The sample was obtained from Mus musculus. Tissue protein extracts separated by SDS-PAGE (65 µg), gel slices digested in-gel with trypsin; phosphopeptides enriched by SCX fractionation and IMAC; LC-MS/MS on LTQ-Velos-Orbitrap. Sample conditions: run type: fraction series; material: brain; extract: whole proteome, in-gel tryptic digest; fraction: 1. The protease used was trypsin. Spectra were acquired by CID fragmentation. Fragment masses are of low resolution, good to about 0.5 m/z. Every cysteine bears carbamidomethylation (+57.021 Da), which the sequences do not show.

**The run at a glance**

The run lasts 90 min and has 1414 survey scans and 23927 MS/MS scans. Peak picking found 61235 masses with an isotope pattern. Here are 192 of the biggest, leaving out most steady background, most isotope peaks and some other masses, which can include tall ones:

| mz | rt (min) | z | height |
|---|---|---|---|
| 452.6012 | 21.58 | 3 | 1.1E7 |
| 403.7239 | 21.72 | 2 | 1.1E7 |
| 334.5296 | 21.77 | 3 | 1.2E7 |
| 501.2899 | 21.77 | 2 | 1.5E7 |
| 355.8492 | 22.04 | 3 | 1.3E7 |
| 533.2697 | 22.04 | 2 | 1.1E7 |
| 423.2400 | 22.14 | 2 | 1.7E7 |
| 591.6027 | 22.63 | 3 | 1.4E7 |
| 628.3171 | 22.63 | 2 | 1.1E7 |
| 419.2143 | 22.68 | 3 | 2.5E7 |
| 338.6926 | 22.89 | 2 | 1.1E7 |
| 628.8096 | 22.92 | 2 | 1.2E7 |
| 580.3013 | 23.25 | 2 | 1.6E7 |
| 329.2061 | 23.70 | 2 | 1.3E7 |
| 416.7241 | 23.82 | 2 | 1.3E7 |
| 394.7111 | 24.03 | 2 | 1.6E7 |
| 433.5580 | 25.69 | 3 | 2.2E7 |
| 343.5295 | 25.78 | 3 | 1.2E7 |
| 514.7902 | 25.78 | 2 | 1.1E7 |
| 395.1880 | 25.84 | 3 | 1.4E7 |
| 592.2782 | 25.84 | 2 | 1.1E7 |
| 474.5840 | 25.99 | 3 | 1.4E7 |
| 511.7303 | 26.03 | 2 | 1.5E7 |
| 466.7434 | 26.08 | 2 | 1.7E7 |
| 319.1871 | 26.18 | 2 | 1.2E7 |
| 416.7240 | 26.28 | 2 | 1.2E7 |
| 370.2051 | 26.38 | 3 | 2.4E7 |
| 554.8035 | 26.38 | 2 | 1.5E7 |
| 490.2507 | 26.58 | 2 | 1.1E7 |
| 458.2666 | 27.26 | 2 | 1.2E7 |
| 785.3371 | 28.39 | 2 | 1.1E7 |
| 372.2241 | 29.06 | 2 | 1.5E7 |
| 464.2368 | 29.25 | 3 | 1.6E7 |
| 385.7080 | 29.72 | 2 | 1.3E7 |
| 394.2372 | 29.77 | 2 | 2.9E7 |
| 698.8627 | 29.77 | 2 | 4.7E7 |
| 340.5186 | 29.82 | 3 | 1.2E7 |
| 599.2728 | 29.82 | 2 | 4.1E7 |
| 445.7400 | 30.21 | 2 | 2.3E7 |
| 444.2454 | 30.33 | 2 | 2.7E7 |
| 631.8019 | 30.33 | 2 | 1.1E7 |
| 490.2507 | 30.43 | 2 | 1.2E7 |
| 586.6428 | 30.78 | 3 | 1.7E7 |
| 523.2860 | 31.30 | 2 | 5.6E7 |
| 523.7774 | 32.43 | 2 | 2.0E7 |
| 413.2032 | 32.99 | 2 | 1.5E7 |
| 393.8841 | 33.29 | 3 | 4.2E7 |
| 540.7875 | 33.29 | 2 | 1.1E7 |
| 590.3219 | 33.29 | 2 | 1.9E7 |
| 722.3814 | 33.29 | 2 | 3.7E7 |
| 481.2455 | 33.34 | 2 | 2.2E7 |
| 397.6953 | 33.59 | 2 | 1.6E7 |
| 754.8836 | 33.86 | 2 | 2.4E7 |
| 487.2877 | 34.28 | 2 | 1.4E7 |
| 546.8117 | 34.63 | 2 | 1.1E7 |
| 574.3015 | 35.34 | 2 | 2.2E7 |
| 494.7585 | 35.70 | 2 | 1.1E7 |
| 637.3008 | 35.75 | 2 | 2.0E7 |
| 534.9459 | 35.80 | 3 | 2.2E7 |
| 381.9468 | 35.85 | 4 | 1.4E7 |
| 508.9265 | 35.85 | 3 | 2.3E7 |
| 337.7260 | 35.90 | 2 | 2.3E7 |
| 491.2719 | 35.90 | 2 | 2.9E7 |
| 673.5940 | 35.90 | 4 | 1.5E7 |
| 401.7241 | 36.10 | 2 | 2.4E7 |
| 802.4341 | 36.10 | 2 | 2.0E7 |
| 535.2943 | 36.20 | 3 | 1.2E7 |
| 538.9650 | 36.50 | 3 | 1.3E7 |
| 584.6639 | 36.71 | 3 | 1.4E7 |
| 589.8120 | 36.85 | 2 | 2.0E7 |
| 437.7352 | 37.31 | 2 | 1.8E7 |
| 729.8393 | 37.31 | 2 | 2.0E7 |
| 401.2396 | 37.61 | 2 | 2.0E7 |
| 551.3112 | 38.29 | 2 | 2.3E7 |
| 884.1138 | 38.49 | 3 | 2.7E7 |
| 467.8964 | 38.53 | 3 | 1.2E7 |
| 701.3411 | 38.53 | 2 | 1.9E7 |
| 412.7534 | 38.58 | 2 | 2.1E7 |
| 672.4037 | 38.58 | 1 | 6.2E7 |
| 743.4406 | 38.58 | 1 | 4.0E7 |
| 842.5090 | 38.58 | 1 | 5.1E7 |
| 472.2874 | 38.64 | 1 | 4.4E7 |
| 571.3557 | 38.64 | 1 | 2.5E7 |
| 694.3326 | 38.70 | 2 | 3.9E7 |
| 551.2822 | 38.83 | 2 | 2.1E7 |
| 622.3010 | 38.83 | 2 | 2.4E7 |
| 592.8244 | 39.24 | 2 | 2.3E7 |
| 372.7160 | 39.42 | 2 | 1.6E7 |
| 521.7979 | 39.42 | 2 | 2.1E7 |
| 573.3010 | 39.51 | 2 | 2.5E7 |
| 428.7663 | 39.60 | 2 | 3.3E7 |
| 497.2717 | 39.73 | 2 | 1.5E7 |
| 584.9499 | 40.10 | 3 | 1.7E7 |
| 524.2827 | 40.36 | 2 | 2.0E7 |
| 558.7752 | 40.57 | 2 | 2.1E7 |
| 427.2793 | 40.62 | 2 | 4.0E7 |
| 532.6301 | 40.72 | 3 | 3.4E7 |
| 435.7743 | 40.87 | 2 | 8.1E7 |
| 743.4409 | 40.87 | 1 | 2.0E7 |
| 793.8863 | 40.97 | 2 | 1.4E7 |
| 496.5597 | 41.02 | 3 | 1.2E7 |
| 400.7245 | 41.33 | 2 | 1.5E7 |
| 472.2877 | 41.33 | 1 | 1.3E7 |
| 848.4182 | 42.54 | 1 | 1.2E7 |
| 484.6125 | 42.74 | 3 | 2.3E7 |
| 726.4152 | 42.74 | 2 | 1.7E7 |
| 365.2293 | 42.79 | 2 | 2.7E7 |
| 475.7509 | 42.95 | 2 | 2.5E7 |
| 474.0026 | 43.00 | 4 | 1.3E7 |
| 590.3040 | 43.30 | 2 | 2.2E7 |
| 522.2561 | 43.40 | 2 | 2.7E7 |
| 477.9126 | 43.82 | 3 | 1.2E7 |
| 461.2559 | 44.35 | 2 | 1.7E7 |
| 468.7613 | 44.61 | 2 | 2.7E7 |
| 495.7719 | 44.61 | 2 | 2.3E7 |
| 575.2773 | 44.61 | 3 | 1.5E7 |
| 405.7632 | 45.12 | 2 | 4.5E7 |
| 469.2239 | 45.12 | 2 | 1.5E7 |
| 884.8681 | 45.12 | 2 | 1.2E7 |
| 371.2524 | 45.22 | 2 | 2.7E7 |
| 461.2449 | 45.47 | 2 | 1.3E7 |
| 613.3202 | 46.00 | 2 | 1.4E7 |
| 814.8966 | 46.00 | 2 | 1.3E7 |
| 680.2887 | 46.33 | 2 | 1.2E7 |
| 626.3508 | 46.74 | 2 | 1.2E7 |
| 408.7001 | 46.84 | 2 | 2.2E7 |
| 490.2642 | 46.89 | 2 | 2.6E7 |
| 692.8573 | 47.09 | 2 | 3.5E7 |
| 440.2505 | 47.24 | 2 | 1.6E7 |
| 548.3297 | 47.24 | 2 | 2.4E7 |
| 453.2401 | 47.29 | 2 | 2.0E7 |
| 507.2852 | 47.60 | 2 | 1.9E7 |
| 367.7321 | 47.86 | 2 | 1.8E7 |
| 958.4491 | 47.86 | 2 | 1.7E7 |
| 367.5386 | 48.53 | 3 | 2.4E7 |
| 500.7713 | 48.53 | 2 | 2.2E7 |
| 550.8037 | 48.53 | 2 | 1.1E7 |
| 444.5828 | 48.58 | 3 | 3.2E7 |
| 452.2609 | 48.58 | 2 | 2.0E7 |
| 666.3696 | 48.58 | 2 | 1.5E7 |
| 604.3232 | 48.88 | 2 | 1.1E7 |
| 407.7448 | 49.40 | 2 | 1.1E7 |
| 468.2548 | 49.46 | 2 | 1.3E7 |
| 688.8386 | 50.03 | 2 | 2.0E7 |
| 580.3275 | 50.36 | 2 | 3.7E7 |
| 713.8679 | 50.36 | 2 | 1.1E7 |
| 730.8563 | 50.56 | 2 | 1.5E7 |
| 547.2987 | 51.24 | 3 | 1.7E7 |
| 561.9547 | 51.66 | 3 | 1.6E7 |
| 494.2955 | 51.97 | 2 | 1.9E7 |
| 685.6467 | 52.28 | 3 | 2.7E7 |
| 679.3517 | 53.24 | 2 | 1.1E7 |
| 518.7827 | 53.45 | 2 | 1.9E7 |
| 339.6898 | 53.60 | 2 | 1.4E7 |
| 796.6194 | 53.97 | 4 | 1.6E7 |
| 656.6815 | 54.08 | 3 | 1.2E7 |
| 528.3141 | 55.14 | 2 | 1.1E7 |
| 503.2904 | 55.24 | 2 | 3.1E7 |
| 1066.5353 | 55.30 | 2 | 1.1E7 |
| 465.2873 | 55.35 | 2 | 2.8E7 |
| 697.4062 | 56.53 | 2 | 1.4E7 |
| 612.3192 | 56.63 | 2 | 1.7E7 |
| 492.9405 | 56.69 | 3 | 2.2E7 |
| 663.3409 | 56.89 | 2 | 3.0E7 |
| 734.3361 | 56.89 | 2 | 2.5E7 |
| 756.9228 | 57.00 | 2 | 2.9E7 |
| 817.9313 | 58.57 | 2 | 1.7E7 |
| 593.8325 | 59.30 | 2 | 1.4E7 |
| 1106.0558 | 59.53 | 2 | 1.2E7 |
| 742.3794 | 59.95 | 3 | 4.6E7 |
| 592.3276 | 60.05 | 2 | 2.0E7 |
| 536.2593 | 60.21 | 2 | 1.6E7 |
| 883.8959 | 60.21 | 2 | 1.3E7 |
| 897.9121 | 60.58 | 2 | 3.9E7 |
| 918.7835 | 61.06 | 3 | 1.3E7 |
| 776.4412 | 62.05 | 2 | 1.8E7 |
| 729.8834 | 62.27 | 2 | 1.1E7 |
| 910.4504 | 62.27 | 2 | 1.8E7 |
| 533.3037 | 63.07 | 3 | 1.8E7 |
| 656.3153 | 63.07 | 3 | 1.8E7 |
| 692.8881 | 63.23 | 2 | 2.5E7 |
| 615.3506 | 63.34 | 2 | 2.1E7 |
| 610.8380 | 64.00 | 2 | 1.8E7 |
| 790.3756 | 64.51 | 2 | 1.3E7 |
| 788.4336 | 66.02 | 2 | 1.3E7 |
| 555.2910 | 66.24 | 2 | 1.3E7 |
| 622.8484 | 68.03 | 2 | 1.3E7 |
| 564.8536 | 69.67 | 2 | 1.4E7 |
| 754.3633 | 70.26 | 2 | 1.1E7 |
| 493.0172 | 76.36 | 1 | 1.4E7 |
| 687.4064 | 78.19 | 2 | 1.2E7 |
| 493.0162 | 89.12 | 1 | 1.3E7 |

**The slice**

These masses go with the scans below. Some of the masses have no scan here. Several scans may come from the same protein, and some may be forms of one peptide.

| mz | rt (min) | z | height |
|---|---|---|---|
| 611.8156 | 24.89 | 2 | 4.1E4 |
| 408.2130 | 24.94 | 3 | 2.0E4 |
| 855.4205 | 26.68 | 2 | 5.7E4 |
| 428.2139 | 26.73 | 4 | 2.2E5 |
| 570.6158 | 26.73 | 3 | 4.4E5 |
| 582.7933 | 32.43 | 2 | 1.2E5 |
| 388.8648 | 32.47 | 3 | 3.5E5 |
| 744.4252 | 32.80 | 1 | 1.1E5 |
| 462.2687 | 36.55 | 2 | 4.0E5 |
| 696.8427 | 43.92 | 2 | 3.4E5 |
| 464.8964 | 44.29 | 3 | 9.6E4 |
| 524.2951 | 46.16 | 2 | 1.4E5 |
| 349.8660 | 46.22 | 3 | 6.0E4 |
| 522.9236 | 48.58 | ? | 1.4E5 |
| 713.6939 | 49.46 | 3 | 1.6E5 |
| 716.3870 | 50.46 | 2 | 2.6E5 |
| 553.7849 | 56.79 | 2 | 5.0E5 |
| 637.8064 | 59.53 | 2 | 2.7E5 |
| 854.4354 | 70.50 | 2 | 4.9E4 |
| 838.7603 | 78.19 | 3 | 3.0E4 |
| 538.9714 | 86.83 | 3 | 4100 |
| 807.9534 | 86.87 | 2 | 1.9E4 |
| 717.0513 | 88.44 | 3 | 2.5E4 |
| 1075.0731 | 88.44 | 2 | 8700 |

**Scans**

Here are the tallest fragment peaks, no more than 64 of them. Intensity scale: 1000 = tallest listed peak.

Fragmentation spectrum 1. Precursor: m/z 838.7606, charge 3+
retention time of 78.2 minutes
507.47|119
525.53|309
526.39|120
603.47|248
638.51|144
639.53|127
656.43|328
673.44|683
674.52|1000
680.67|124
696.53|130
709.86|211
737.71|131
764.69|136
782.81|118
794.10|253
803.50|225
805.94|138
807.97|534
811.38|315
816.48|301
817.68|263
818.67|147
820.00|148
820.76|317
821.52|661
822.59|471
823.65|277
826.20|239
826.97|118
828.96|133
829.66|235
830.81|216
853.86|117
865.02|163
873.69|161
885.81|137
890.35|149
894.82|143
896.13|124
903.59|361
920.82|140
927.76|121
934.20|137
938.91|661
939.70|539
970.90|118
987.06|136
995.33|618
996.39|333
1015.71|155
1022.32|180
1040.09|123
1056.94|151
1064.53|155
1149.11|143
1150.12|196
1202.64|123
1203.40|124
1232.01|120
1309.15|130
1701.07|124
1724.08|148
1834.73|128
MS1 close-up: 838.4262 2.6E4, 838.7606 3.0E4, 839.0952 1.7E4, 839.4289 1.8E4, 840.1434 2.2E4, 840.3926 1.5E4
Explained peaks: none
First choice: no peptide assigned

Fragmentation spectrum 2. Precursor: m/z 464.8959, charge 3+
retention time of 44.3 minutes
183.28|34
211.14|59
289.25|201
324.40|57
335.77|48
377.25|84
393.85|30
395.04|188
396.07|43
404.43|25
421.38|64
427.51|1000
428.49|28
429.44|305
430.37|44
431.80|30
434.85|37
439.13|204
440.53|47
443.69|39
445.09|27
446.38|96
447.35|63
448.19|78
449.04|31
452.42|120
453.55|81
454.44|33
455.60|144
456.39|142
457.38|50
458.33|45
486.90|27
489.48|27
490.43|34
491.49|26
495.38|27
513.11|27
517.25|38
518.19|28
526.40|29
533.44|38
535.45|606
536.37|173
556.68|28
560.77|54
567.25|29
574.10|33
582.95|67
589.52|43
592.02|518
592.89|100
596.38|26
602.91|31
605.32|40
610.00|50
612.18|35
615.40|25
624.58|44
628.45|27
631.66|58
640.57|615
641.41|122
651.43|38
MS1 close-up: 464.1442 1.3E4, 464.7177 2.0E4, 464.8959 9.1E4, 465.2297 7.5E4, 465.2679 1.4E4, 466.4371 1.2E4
Explained peaks:
* 377.25 = y(3)
* 605.32 = y(5)
* 429.44 = y(7)++
* 535.45 = y(9)++
* 592.02 = y(10)++
* 640.57 = y(11)++
* 427.51 = y(11)+++
* 421.38 = b(4)
* 651.43 = b(6)
* 452.42 = b(8)++
* 395.04 = b(7)++ or y(10)+++
First choice: LPLPDDHDLSDR 0.99
Protein: a variant or close relative of Nesprin-1 (Syne1, Q6ZWR6)

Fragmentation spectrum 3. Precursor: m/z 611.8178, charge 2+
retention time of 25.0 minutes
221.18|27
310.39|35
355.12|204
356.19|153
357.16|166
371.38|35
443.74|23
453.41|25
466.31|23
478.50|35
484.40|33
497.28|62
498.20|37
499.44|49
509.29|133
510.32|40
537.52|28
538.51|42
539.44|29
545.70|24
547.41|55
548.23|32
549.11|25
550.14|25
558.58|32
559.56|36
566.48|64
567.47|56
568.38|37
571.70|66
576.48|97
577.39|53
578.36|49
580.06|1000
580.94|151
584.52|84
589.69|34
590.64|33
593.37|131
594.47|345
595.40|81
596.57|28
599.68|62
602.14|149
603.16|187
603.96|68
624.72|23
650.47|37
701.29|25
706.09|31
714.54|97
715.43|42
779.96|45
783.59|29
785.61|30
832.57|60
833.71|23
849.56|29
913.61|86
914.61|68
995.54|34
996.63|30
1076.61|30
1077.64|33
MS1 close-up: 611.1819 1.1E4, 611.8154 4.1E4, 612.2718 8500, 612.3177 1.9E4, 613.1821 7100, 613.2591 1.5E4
Explained peaks:
* 310.39 = y(2)
* 509.29 = y(4)
* 714.54 = b(6)
* 785.61 = b(7)
* 913.61 = b(8)
* 1076.61 = b(9)
* 603.16 = precursor-H2O++
* 510.32 = y(4) isotope
* 715.43 = b(6) isotope
First choice: RVPVM(ox)DAQYK 0.90
Protein: Nesprin-1 (Syne1, Q6ZWR6)

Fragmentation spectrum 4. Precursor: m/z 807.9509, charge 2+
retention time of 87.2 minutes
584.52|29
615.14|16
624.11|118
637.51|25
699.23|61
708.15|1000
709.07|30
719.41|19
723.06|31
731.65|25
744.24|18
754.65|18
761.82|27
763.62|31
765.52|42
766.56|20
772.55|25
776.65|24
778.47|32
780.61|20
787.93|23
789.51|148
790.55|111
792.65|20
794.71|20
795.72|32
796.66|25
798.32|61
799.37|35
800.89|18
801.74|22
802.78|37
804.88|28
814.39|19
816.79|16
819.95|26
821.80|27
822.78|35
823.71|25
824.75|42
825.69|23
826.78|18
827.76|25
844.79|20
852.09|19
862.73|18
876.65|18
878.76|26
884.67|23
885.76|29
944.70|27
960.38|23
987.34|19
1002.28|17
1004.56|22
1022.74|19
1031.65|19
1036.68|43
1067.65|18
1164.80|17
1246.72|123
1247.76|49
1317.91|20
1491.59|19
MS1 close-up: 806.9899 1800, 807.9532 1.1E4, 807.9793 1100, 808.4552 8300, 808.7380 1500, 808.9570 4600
Explained peaks:
* 637.51 = y(4)
* 765.52 = y(6)
* 1036.68 = y(9)
* 1246.72 = y(11)
* 624.11 = y(11)++
* 708.15 = y(13)++ or y(5)
* 766.56 = y(6) isotope
* 1247.76 = y(11) isotope
First choice: SLPAPLGTIGAWLYR 0.95
Protein: Nesprin-1 (Syne1, Q6ZWR6)

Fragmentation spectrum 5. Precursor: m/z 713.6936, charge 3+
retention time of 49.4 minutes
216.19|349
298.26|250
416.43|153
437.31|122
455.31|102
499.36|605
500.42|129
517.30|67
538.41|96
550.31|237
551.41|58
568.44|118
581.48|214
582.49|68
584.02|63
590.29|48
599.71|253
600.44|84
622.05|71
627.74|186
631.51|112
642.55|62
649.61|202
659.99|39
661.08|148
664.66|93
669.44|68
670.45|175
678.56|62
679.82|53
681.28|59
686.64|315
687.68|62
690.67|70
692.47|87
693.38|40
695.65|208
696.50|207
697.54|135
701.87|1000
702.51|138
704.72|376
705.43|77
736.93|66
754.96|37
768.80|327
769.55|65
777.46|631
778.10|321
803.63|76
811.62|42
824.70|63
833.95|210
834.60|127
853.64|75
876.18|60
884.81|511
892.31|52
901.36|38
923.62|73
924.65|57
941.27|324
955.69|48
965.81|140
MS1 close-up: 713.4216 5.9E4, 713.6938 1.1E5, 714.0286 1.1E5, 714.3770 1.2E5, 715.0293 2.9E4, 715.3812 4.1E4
Explained peaks:
* 416.43 = y(3)
* 517.30 = y(4)
* 631.51 = y(5)
* 702.51 = y(6)
* 803.63 = y(7)
* 599.71 = y(10)++
* 649.61 = y(11)++
* 777.46 = y(13)++
* 833.95 = y(14)++
* 884.81 = y(15)++
* 941.27 = y(16)++
* 754.96 = b(13)++
* 455.31 = b(4)-H2O
* 568.44 = b(5)-H2O
* 923.62 = b(8)-H2O
First choice: EEITIQQVHEETANTIQR 0.99
Protein: Nesprin-1 (Syne1, Q6ZWR6)

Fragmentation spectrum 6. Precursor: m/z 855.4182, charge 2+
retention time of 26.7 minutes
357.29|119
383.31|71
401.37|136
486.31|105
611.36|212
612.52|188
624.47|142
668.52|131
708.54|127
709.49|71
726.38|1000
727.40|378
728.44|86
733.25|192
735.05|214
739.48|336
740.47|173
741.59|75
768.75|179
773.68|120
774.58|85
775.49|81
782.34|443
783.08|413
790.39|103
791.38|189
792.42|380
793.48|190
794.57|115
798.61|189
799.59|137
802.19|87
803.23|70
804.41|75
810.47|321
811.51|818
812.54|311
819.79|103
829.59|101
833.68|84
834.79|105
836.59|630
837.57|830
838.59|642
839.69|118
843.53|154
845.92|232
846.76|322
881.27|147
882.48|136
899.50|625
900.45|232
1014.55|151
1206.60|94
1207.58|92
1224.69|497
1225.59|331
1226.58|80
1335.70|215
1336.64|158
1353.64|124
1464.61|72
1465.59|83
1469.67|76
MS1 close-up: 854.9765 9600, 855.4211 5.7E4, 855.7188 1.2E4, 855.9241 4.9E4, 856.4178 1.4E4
Explained peaks:
* 899.50 = y(8)
* 1014.55 = y(9)
* 1224.69 = y(11)
* 1353.64 = y(12)
* 735.05 = y(13)++
* 357.29 = b(3)
* 486.31 = b(4)
* 811.51 = b(7)
* 1335.70 = b(12)
* 1464.61 = b(13)
* 846.76 = precursor-H2O++
* 812.54 = b(7) isotope
* 900.45 = y(8) isotope
* 1225.59 = y(11) isotope
First choice: IKDEPIDTGNHDEVK 0.99
Protein: Nesprin-1 (Syne1, Q6ZWR6)

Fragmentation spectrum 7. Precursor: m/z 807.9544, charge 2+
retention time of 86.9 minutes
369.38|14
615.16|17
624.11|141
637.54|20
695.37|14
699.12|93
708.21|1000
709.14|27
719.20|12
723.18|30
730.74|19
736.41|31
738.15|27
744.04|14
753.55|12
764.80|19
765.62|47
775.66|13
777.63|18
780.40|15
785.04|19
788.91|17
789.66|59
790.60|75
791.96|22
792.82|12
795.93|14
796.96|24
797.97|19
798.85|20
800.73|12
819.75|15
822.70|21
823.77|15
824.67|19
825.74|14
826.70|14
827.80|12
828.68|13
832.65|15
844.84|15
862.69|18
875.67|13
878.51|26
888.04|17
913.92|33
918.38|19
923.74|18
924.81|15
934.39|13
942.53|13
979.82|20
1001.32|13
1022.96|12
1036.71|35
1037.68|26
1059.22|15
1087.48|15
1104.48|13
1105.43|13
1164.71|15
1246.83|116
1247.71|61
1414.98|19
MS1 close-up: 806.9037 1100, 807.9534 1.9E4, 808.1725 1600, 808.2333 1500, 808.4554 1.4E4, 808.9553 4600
Same precursor as scan 4 and at about the same time. Shared peaks include scan 4's y(4), y(6), y(9), y(11) and y(11)++.
Explained peaks:
* 637.54 = y(4)
* 765.62 = y(6)
* 878.51 = y(7)
* 1036.71 = y(9)
* 1246.83 = y(11)
* 624.11 = y(11)++
* 708.21 = y(13)++
* 699.12 = y(13)-H2O++
* 822.70 = a(9)
* 1037.68 = y(9) isotope
* 1247.71 = y(11) isotope
First choice: SLPAPLGTIGAWLYR 0.99
Protein: Nesprin-1 (Syne1, Q6ZWR6)

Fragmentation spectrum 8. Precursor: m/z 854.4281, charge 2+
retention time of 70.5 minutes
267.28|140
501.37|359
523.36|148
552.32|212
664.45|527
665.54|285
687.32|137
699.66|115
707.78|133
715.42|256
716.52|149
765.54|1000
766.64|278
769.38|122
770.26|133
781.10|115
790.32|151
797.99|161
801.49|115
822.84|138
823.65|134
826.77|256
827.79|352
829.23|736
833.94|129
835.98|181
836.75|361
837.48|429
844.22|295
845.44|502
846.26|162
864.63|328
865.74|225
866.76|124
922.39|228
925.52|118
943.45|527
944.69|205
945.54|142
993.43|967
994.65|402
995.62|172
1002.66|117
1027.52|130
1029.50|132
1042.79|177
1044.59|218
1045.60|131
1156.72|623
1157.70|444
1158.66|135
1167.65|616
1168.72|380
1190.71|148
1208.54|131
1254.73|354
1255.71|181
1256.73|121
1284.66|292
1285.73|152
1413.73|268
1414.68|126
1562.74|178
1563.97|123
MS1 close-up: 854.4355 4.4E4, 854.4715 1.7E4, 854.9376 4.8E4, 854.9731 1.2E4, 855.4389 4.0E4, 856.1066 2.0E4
Explained peaks:
* 501.37 = y(4)
* 664.45 = y(5)
* 765.54 = y(6)
* 864.63 = y(7)
* 993.43 = y(8)
* 1156.72 = y(9)
* 1284.66 = y(10)
* 1413.73 = y(11)
* 781.10 = y(12)++
* 552.32 = b(4)
* 715.42 = b(5)
* 844.22 = b(6)
* 943.45 = b(7)
* 1044.59 = b(8)
* 925.52 = b(7)-H2O
* 1027.52 = b(8)-NH3
* 267.28 = a(2)
* 687.32 = a(5)
* 845.44 = precursor-H2O++
* 665.54 = y(5) isotope
* 716.52 = b(5) isotope
* 766.64 = y(6) isotope
* 865.74 = y(7) isotope
* 1045.60 = b(8) isotope
* 1157.70 = y(9) isotope
* 1285.73 = y(10) isotope
* 1414.68 = y(11) isotope
First choice: FFEQYEVTYQILK 0.90
Protein: Nesprin-1 (Syne1, Q6ZWR6)

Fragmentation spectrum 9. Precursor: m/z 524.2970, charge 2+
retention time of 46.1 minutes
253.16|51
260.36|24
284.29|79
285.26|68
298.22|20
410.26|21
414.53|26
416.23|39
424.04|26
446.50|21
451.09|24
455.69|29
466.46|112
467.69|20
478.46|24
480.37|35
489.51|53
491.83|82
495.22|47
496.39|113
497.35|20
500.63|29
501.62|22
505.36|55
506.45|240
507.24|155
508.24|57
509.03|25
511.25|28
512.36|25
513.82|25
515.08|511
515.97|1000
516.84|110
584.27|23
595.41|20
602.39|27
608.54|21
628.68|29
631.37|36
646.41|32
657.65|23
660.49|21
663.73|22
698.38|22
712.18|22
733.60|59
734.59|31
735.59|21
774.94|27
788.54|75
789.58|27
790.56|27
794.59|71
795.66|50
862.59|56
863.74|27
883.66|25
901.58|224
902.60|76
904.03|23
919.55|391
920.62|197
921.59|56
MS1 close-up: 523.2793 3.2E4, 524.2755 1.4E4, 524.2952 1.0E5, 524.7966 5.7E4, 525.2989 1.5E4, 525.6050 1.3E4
Explained peaks:
* 260.36 = y(2)
* 446.50 = y(3)
* 646.41 = y(5)
* 733.60 = y(6)
* 862.59 = y(7)
* 919.55 = y(8)
* 602.39 = b(6)
* 788.54 = b(7)
* 901.58 = b(8)
* 298.22 = b(3)-NH3
* 883.66 = b(8)-H2O
* 515.08 = precursor-H2O++
* 734.59 = y(6) isotope
* 789.58 = b(7) isotope
* 863.74 = y(7) isotope
* 920.62 = y(8) isotope
First choice: KGESLSWLK 0.99
Protein: Nesprin-1 (Syne1, Q6ZWR6)

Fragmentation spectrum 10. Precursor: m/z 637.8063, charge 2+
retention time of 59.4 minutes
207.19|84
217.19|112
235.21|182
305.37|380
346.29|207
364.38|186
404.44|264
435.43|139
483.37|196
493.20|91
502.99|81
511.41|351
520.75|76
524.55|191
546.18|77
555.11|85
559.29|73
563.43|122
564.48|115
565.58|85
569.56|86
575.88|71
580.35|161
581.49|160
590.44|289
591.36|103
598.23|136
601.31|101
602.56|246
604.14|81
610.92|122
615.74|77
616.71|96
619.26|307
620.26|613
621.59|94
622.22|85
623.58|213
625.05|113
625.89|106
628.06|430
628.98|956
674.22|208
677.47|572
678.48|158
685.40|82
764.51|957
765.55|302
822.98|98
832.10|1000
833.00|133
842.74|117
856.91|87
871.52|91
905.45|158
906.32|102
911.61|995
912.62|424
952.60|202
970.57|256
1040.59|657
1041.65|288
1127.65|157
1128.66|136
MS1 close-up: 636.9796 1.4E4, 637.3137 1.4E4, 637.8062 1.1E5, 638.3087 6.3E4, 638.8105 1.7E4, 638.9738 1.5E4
Explained peaks:
* 305.37 = y(3)
* 404.44 = y(4)
* 590.44 = y(5)
* 677.47 = y(6)
* 764.51 = y(7)
* 911.61 = y(8)
* 1040.59 = y(9)
* 520.75 = y(9)++
* 1127.65 = y(10)
* 235.21 = b(2)
* 364.38 = b(3)
* 511.41 = b(4)
* 598.23 = b(5)
* 685.40 = b(6)
* 871.52 = b(7)
* 970.57 = b(8)
* 217.19 = b(2)-H2O
* 346.29 = b(3)-H2O
* 580.35 = b(5)-H2O
* 952.60 = b(8)-H2O
* 207.19 = a(2)
* 483.37 = a(4)
* 628.98 = precursor-H2O++
* 591.36 = y(5) isotope
* 678.48 = y(6) isotope
* 765.55 = y(7) isotope
* 912.62 = y(8) isotope
* 1041.65 = y(9) isotope
First choice: FSEFSSWVSAK 0.99
Protein: Nesprin-1 (Syne1, Q6ZWR6)

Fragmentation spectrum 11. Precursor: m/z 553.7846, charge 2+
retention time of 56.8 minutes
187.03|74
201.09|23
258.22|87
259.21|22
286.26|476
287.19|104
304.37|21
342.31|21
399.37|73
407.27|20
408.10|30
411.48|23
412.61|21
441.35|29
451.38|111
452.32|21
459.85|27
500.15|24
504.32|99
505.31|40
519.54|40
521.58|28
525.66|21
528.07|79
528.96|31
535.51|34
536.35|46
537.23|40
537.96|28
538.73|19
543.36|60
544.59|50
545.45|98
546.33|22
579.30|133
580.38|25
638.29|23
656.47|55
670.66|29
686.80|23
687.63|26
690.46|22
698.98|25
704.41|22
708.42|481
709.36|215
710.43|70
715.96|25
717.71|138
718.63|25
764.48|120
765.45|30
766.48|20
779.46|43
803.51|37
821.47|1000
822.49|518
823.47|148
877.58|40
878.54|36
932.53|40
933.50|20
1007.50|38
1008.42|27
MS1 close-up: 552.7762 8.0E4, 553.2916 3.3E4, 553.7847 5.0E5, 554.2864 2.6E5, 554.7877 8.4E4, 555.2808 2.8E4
Explained peaks:
* 304.37 = y(2)
* 451.38 = y(3)
* 579.30 = y(4)
* 708.42 = y(5)
* 821.47 = y(6)
* 1007.50 = y(7)
* 504.32 = y(7)++
* 286.26 = b(2)
* 399.37 = b(3)
* 656.47 = b(5)
* 932.53 = b(7)
* 690.46 = y(5)-H2O
* 258.22 = a(2)
* 452.32 = y(3) isotope
* 580.38 = y(4) isotope
* 709.36 = y(5) isotope
* 822.49 = y(6) isotope
* 933.50 = b(7) isotope
* 1008.42 = y(7) isotope
First choice: VWIEQFER 0.99
Protein: Nesprin-1 (Syne1, Q6ZWR6)

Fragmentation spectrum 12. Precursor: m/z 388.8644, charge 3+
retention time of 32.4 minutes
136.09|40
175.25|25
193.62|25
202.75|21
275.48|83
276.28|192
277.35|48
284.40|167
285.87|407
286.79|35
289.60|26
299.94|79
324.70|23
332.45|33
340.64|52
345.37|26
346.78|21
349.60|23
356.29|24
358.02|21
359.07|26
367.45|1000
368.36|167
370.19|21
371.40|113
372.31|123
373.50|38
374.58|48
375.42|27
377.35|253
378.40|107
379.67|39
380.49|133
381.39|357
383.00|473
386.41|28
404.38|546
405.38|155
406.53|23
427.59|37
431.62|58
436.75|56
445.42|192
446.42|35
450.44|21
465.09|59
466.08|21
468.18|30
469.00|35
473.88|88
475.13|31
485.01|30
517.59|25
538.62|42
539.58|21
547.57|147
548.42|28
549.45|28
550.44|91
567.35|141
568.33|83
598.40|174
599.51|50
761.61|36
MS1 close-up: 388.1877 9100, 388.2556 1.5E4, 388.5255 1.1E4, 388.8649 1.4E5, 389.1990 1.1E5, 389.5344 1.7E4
Explained peaks:
* 175.25 = y(1)
* 276.28 = y(2)
* 404.38 = y(3)
* 567.35 = y(4)
* 284.40 = y(4)++
* 473.88 = y(7)++
* 547.57 = y(8)++
* 356.29 = b(3)
* 598.40 = b(5)
* 381.39 = b(6)++
* 445.42 = b(7)++
* 550.44 = y(4)-NH3
* 275.48 = y(4)-H2O++
* 372.31 = b(6)-H2O++
* 383.00 = precursor-H2O+++
* 136.09 = imm(Y)
* 599.51 = b(5) isotope
First choice: AFHEIYQTR 0.99
Protein: Nesprin-1 (Syne1, Q6ZWR6)

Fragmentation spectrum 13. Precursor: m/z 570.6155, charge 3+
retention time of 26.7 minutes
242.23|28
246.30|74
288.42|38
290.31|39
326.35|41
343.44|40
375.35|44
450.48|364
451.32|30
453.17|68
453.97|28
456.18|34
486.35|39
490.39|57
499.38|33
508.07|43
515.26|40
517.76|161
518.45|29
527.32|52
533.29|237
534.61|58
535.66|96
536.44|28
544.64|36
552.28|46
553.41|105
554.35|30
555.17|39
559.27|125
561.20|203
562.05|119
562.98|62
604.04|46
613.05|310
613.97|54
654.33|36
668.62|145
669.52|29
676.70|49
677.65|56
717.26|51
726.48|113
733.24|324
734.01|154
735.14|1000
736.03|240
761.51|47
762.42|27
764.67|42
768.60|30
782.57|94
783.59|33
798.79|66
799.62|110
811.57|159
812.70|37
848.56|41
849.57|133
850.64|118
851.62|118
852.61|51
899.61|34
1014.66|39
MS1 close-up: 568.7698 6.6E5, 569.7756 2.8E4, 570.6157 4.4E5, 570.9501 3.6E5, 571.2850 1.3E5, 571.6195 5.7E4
The same neutral mass as scan 6, in a different charge state and at about the same time. Recurring here: scan 6's b(4), b(7), y(8), y(9) and y(13)++.
Explained peaks:
* 246.30 = y(2)
* 375.35 = y(3)
* 490.39 = y(4)
* 899.61 = y(8)
* 450.48 = y(8)++
* 1014.66 = y(9)
* 508.07 = y(9)++
* 613.05 = y(11)++
* 677.65 = y(12)++
* 735.14 = y(13)++
* 242.23 = b(2)
* 486.35 = b(4)
* 811.57 = b(7)
* 733.24 = b(13)++
* 782.57 = b(14)++
* 533.29 = y(14)+++ or b(10)-H2O++
* 668.62 = b(12)++ or y(12)-H2O++
* 812.70 = b(7) isotope
First choice: IKDEPIDTGNHDEVK 0.99
Protein: Nesprin-1 (Syne1, Q6ZWR6)

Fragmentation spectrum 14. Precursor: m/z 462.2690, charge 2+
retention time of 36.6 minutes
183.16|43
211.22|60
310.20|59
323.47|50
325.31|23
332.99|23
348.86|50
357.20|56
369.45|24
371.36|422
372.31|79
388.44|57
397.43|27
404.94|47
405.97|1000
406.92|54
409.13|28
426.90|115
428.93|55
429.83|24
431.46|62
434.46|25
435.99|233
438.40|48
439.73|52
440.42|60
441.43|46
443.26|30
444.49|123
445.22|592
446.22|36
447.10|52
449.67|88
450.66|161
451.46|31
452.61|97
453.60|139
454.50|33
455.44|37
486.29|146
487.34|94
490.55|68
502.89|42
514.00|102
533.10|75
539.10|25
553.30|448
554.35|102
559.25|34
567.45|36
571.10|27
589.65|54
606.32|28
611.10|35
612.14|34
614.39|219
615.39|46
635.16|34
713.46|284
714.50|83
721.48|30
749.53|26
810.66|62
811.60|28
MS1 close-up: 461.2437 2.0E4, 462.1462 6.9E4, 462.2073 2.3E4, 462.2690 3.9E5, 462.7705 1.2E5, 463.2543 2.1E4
Explained peaks:
* 371.36 = y(3)
* 486.29 = y(4)
* 614.39 = y(5)
* 713.46 = y(6)
* 405.97 = y(7)++
* 211.22 = b(2)
* 310.20 = b(3)
* 438.40 = b(4)
* 553.30 = b(5)
* 749.53 = b(7)
* 183.16 = a(2)
* 721.48 = a(7)
* 453.60 = precursor-H2O++
* 372.31 = y(3) isotope
* 554.35 = b(5) isotope
* 615.39 = y(5) isotope
* 714.50 = y(6) isotope
First choice: LPVQDPVR 0.99
Protein: Nesprin-1 (Syne1, Q6ZWR6)

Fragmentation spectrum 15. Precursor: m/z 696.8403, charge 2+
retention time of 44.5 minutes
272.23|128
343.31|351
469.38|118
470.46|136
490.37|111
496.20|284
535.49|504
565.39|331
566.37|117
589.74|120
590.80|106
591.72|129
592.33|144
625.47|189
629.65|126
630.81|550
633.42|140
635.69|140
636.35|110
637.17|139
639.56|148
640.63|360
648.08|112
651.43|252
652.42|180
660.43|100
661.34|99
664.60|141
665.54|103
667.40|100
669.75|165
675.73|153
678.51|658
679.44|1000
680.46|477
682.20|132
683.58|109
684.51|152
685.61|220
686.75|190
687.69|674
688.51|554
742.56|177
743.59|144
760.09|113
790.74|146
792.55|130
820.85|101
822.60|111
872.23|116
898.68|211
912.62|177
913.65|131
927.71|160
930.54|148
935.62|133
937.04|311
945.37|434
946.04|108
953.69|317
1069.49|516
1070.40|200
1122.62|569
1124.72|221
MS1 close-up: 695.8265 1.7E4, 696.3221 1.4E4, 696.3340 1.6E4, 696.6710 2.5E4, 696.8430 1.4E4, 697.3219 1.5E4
The same neutral mass as scan 2, in a different charge state and at about the same time. The peaks in common include that scan's b(6), y(9)++ and y(11)++.
Explained peaks:
* 490.37 = y(4)
* 742.56 = y(6)
* 1069.49 = y(9)
* 535.49 = y(9)++
* 640.63 = y(11)++
* 651.43 = b(6)
* 272.23 = y(2)-H2O
* 633.42 = b(6)-H2O
* 687.69 = precursor-H2O++
* 1070.40 = y(9) isotope
First choice: LPLPDDHDLSDR 0.90
Protein: a variant or close relative of Nesprin-1 (Syne1, Q6ZWR6)

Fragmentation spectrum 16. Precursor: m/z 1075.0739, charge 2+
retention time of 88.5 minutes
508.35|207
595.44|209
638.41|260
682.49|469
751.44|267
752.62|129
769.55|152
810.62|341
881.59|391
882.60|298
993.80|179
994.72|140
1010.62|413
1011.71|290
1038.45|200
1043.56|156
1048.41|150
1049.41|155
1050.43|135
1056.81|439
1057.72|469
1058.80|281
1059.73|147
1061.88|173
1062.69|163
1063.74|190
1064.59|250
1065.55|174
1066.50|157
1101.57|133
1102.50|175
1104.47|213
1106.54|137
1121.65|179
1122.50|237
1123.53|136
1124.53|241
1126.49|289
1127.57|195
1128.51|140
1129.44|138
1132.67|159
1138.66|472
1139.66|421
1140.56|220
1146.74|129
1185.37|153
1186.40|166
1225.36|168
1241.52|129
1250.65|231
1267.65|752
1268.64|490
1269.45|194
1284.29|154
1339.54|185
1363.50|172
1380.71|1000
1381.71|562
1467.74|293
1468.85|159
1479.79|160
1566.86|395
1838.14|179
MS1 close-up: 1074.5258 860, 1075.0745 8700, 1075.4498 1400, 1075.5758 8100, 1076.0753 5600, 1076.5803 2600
Explained peaks:
* 508.35 = y(4)
* 595.44 = y(5)
* 682.49 = y(6)
* 810.62 = y(7)
* 881.59 = y(8)
* 1010.62 = y(9)
* 1138.66 = y(10)
* 1267.65 = y(11)
* 1380.71 = y(12)
* 1479.79 = y(13)
* 1566.86 = y(14)
* 769.55 = b(7)
* 882.60 = b(8)
* 1467.74 = b(13)
* 751.44 = b(7)-H2O
* 1121.65 = b(10)-H2O or y(10)-NH3
* 1250.65 = y(11)-NH3 or b(11)-H2O
* 752.62 = b(7)-H2O isotope
* 1381.71 = y(12) isotope
* 1468.85 = b(13) isotope
First choice: INEILSVLEQEAQSSTLFK 0.99
Protein: Nesprin-1 (Syne1, Q6ZWR6)

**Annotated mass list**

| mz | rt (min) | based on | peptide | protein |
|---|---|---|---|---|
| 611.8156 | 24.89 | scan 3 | RVPVM(ox)DAQYK | Syne1 |
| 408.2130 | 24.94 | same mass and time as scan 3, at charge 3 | RVPVM(ox)DAQYK | Syne1 |
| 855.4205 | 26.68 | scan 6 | IKDEPIDTGNHDEVK | Syne1 |
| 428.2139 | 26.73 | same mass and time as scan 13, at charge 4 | IKDEPIDTGNHDEVK | Syne1 |
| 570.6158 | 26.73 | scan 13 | IKDEPIDTGNHDEVK | Syne1 |
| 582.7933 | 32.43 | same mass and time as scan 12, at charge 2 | AFHEIYQTR | Syne1 |
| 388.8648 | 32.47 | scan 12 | AFHEIYQTR | Syne1 |
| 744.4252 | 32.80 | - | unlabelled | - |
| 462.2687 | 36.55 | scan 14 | LPVQDPVR | Syne1 |
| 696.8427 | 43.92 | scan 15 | LPLPDDHDLSDR | a variant or close relative of Syne1 |
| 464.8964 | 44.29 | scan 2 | LPLPDDHDLSDR | a variant or close relative of Syne1 |
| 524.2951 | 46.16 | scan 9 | KGESLSWLK | Syne1 |
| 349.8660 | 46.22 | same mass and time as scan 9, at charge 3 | KGESLSWLK | Syne1 |
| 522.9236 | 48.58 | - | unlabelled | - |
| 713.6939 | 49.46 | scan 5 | EEITIQQVHEETANTIQR | Syne1 |
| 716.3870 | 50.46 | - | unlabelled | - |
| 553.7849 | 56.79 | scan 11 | VWIEQFER | Syne1 |
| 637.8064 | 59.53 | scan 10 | FSEFSSWVSAK | Syne1 |
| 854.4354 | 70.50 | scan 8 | FFEQYEVTYQILK | Syne1 |
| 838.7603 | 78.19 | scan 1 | unlabelled | - |
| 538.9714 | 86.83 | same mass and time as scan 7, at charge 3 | SLPAPLGTIGAWLYR | Syne1 |
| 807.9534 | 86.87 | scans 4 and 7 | SLPAPLGTIGAWLYR | Syne1 |
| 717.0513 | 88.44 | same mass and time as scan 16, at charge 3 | INEILSVLEQEAQSSTLFK | Syne1 |
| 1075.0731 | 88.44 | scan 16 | INEILSVLEQEAQSSTLFK | Syne1 |

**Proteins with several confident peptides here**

- Scans 2, 3, 4, 5, 6, 7, 8, 9, 10, 11, 12, 13, 14, 15 and 16: 12 peptides of Nesprin-1 (Syne1, Q6ZWR6) or of its close relatives.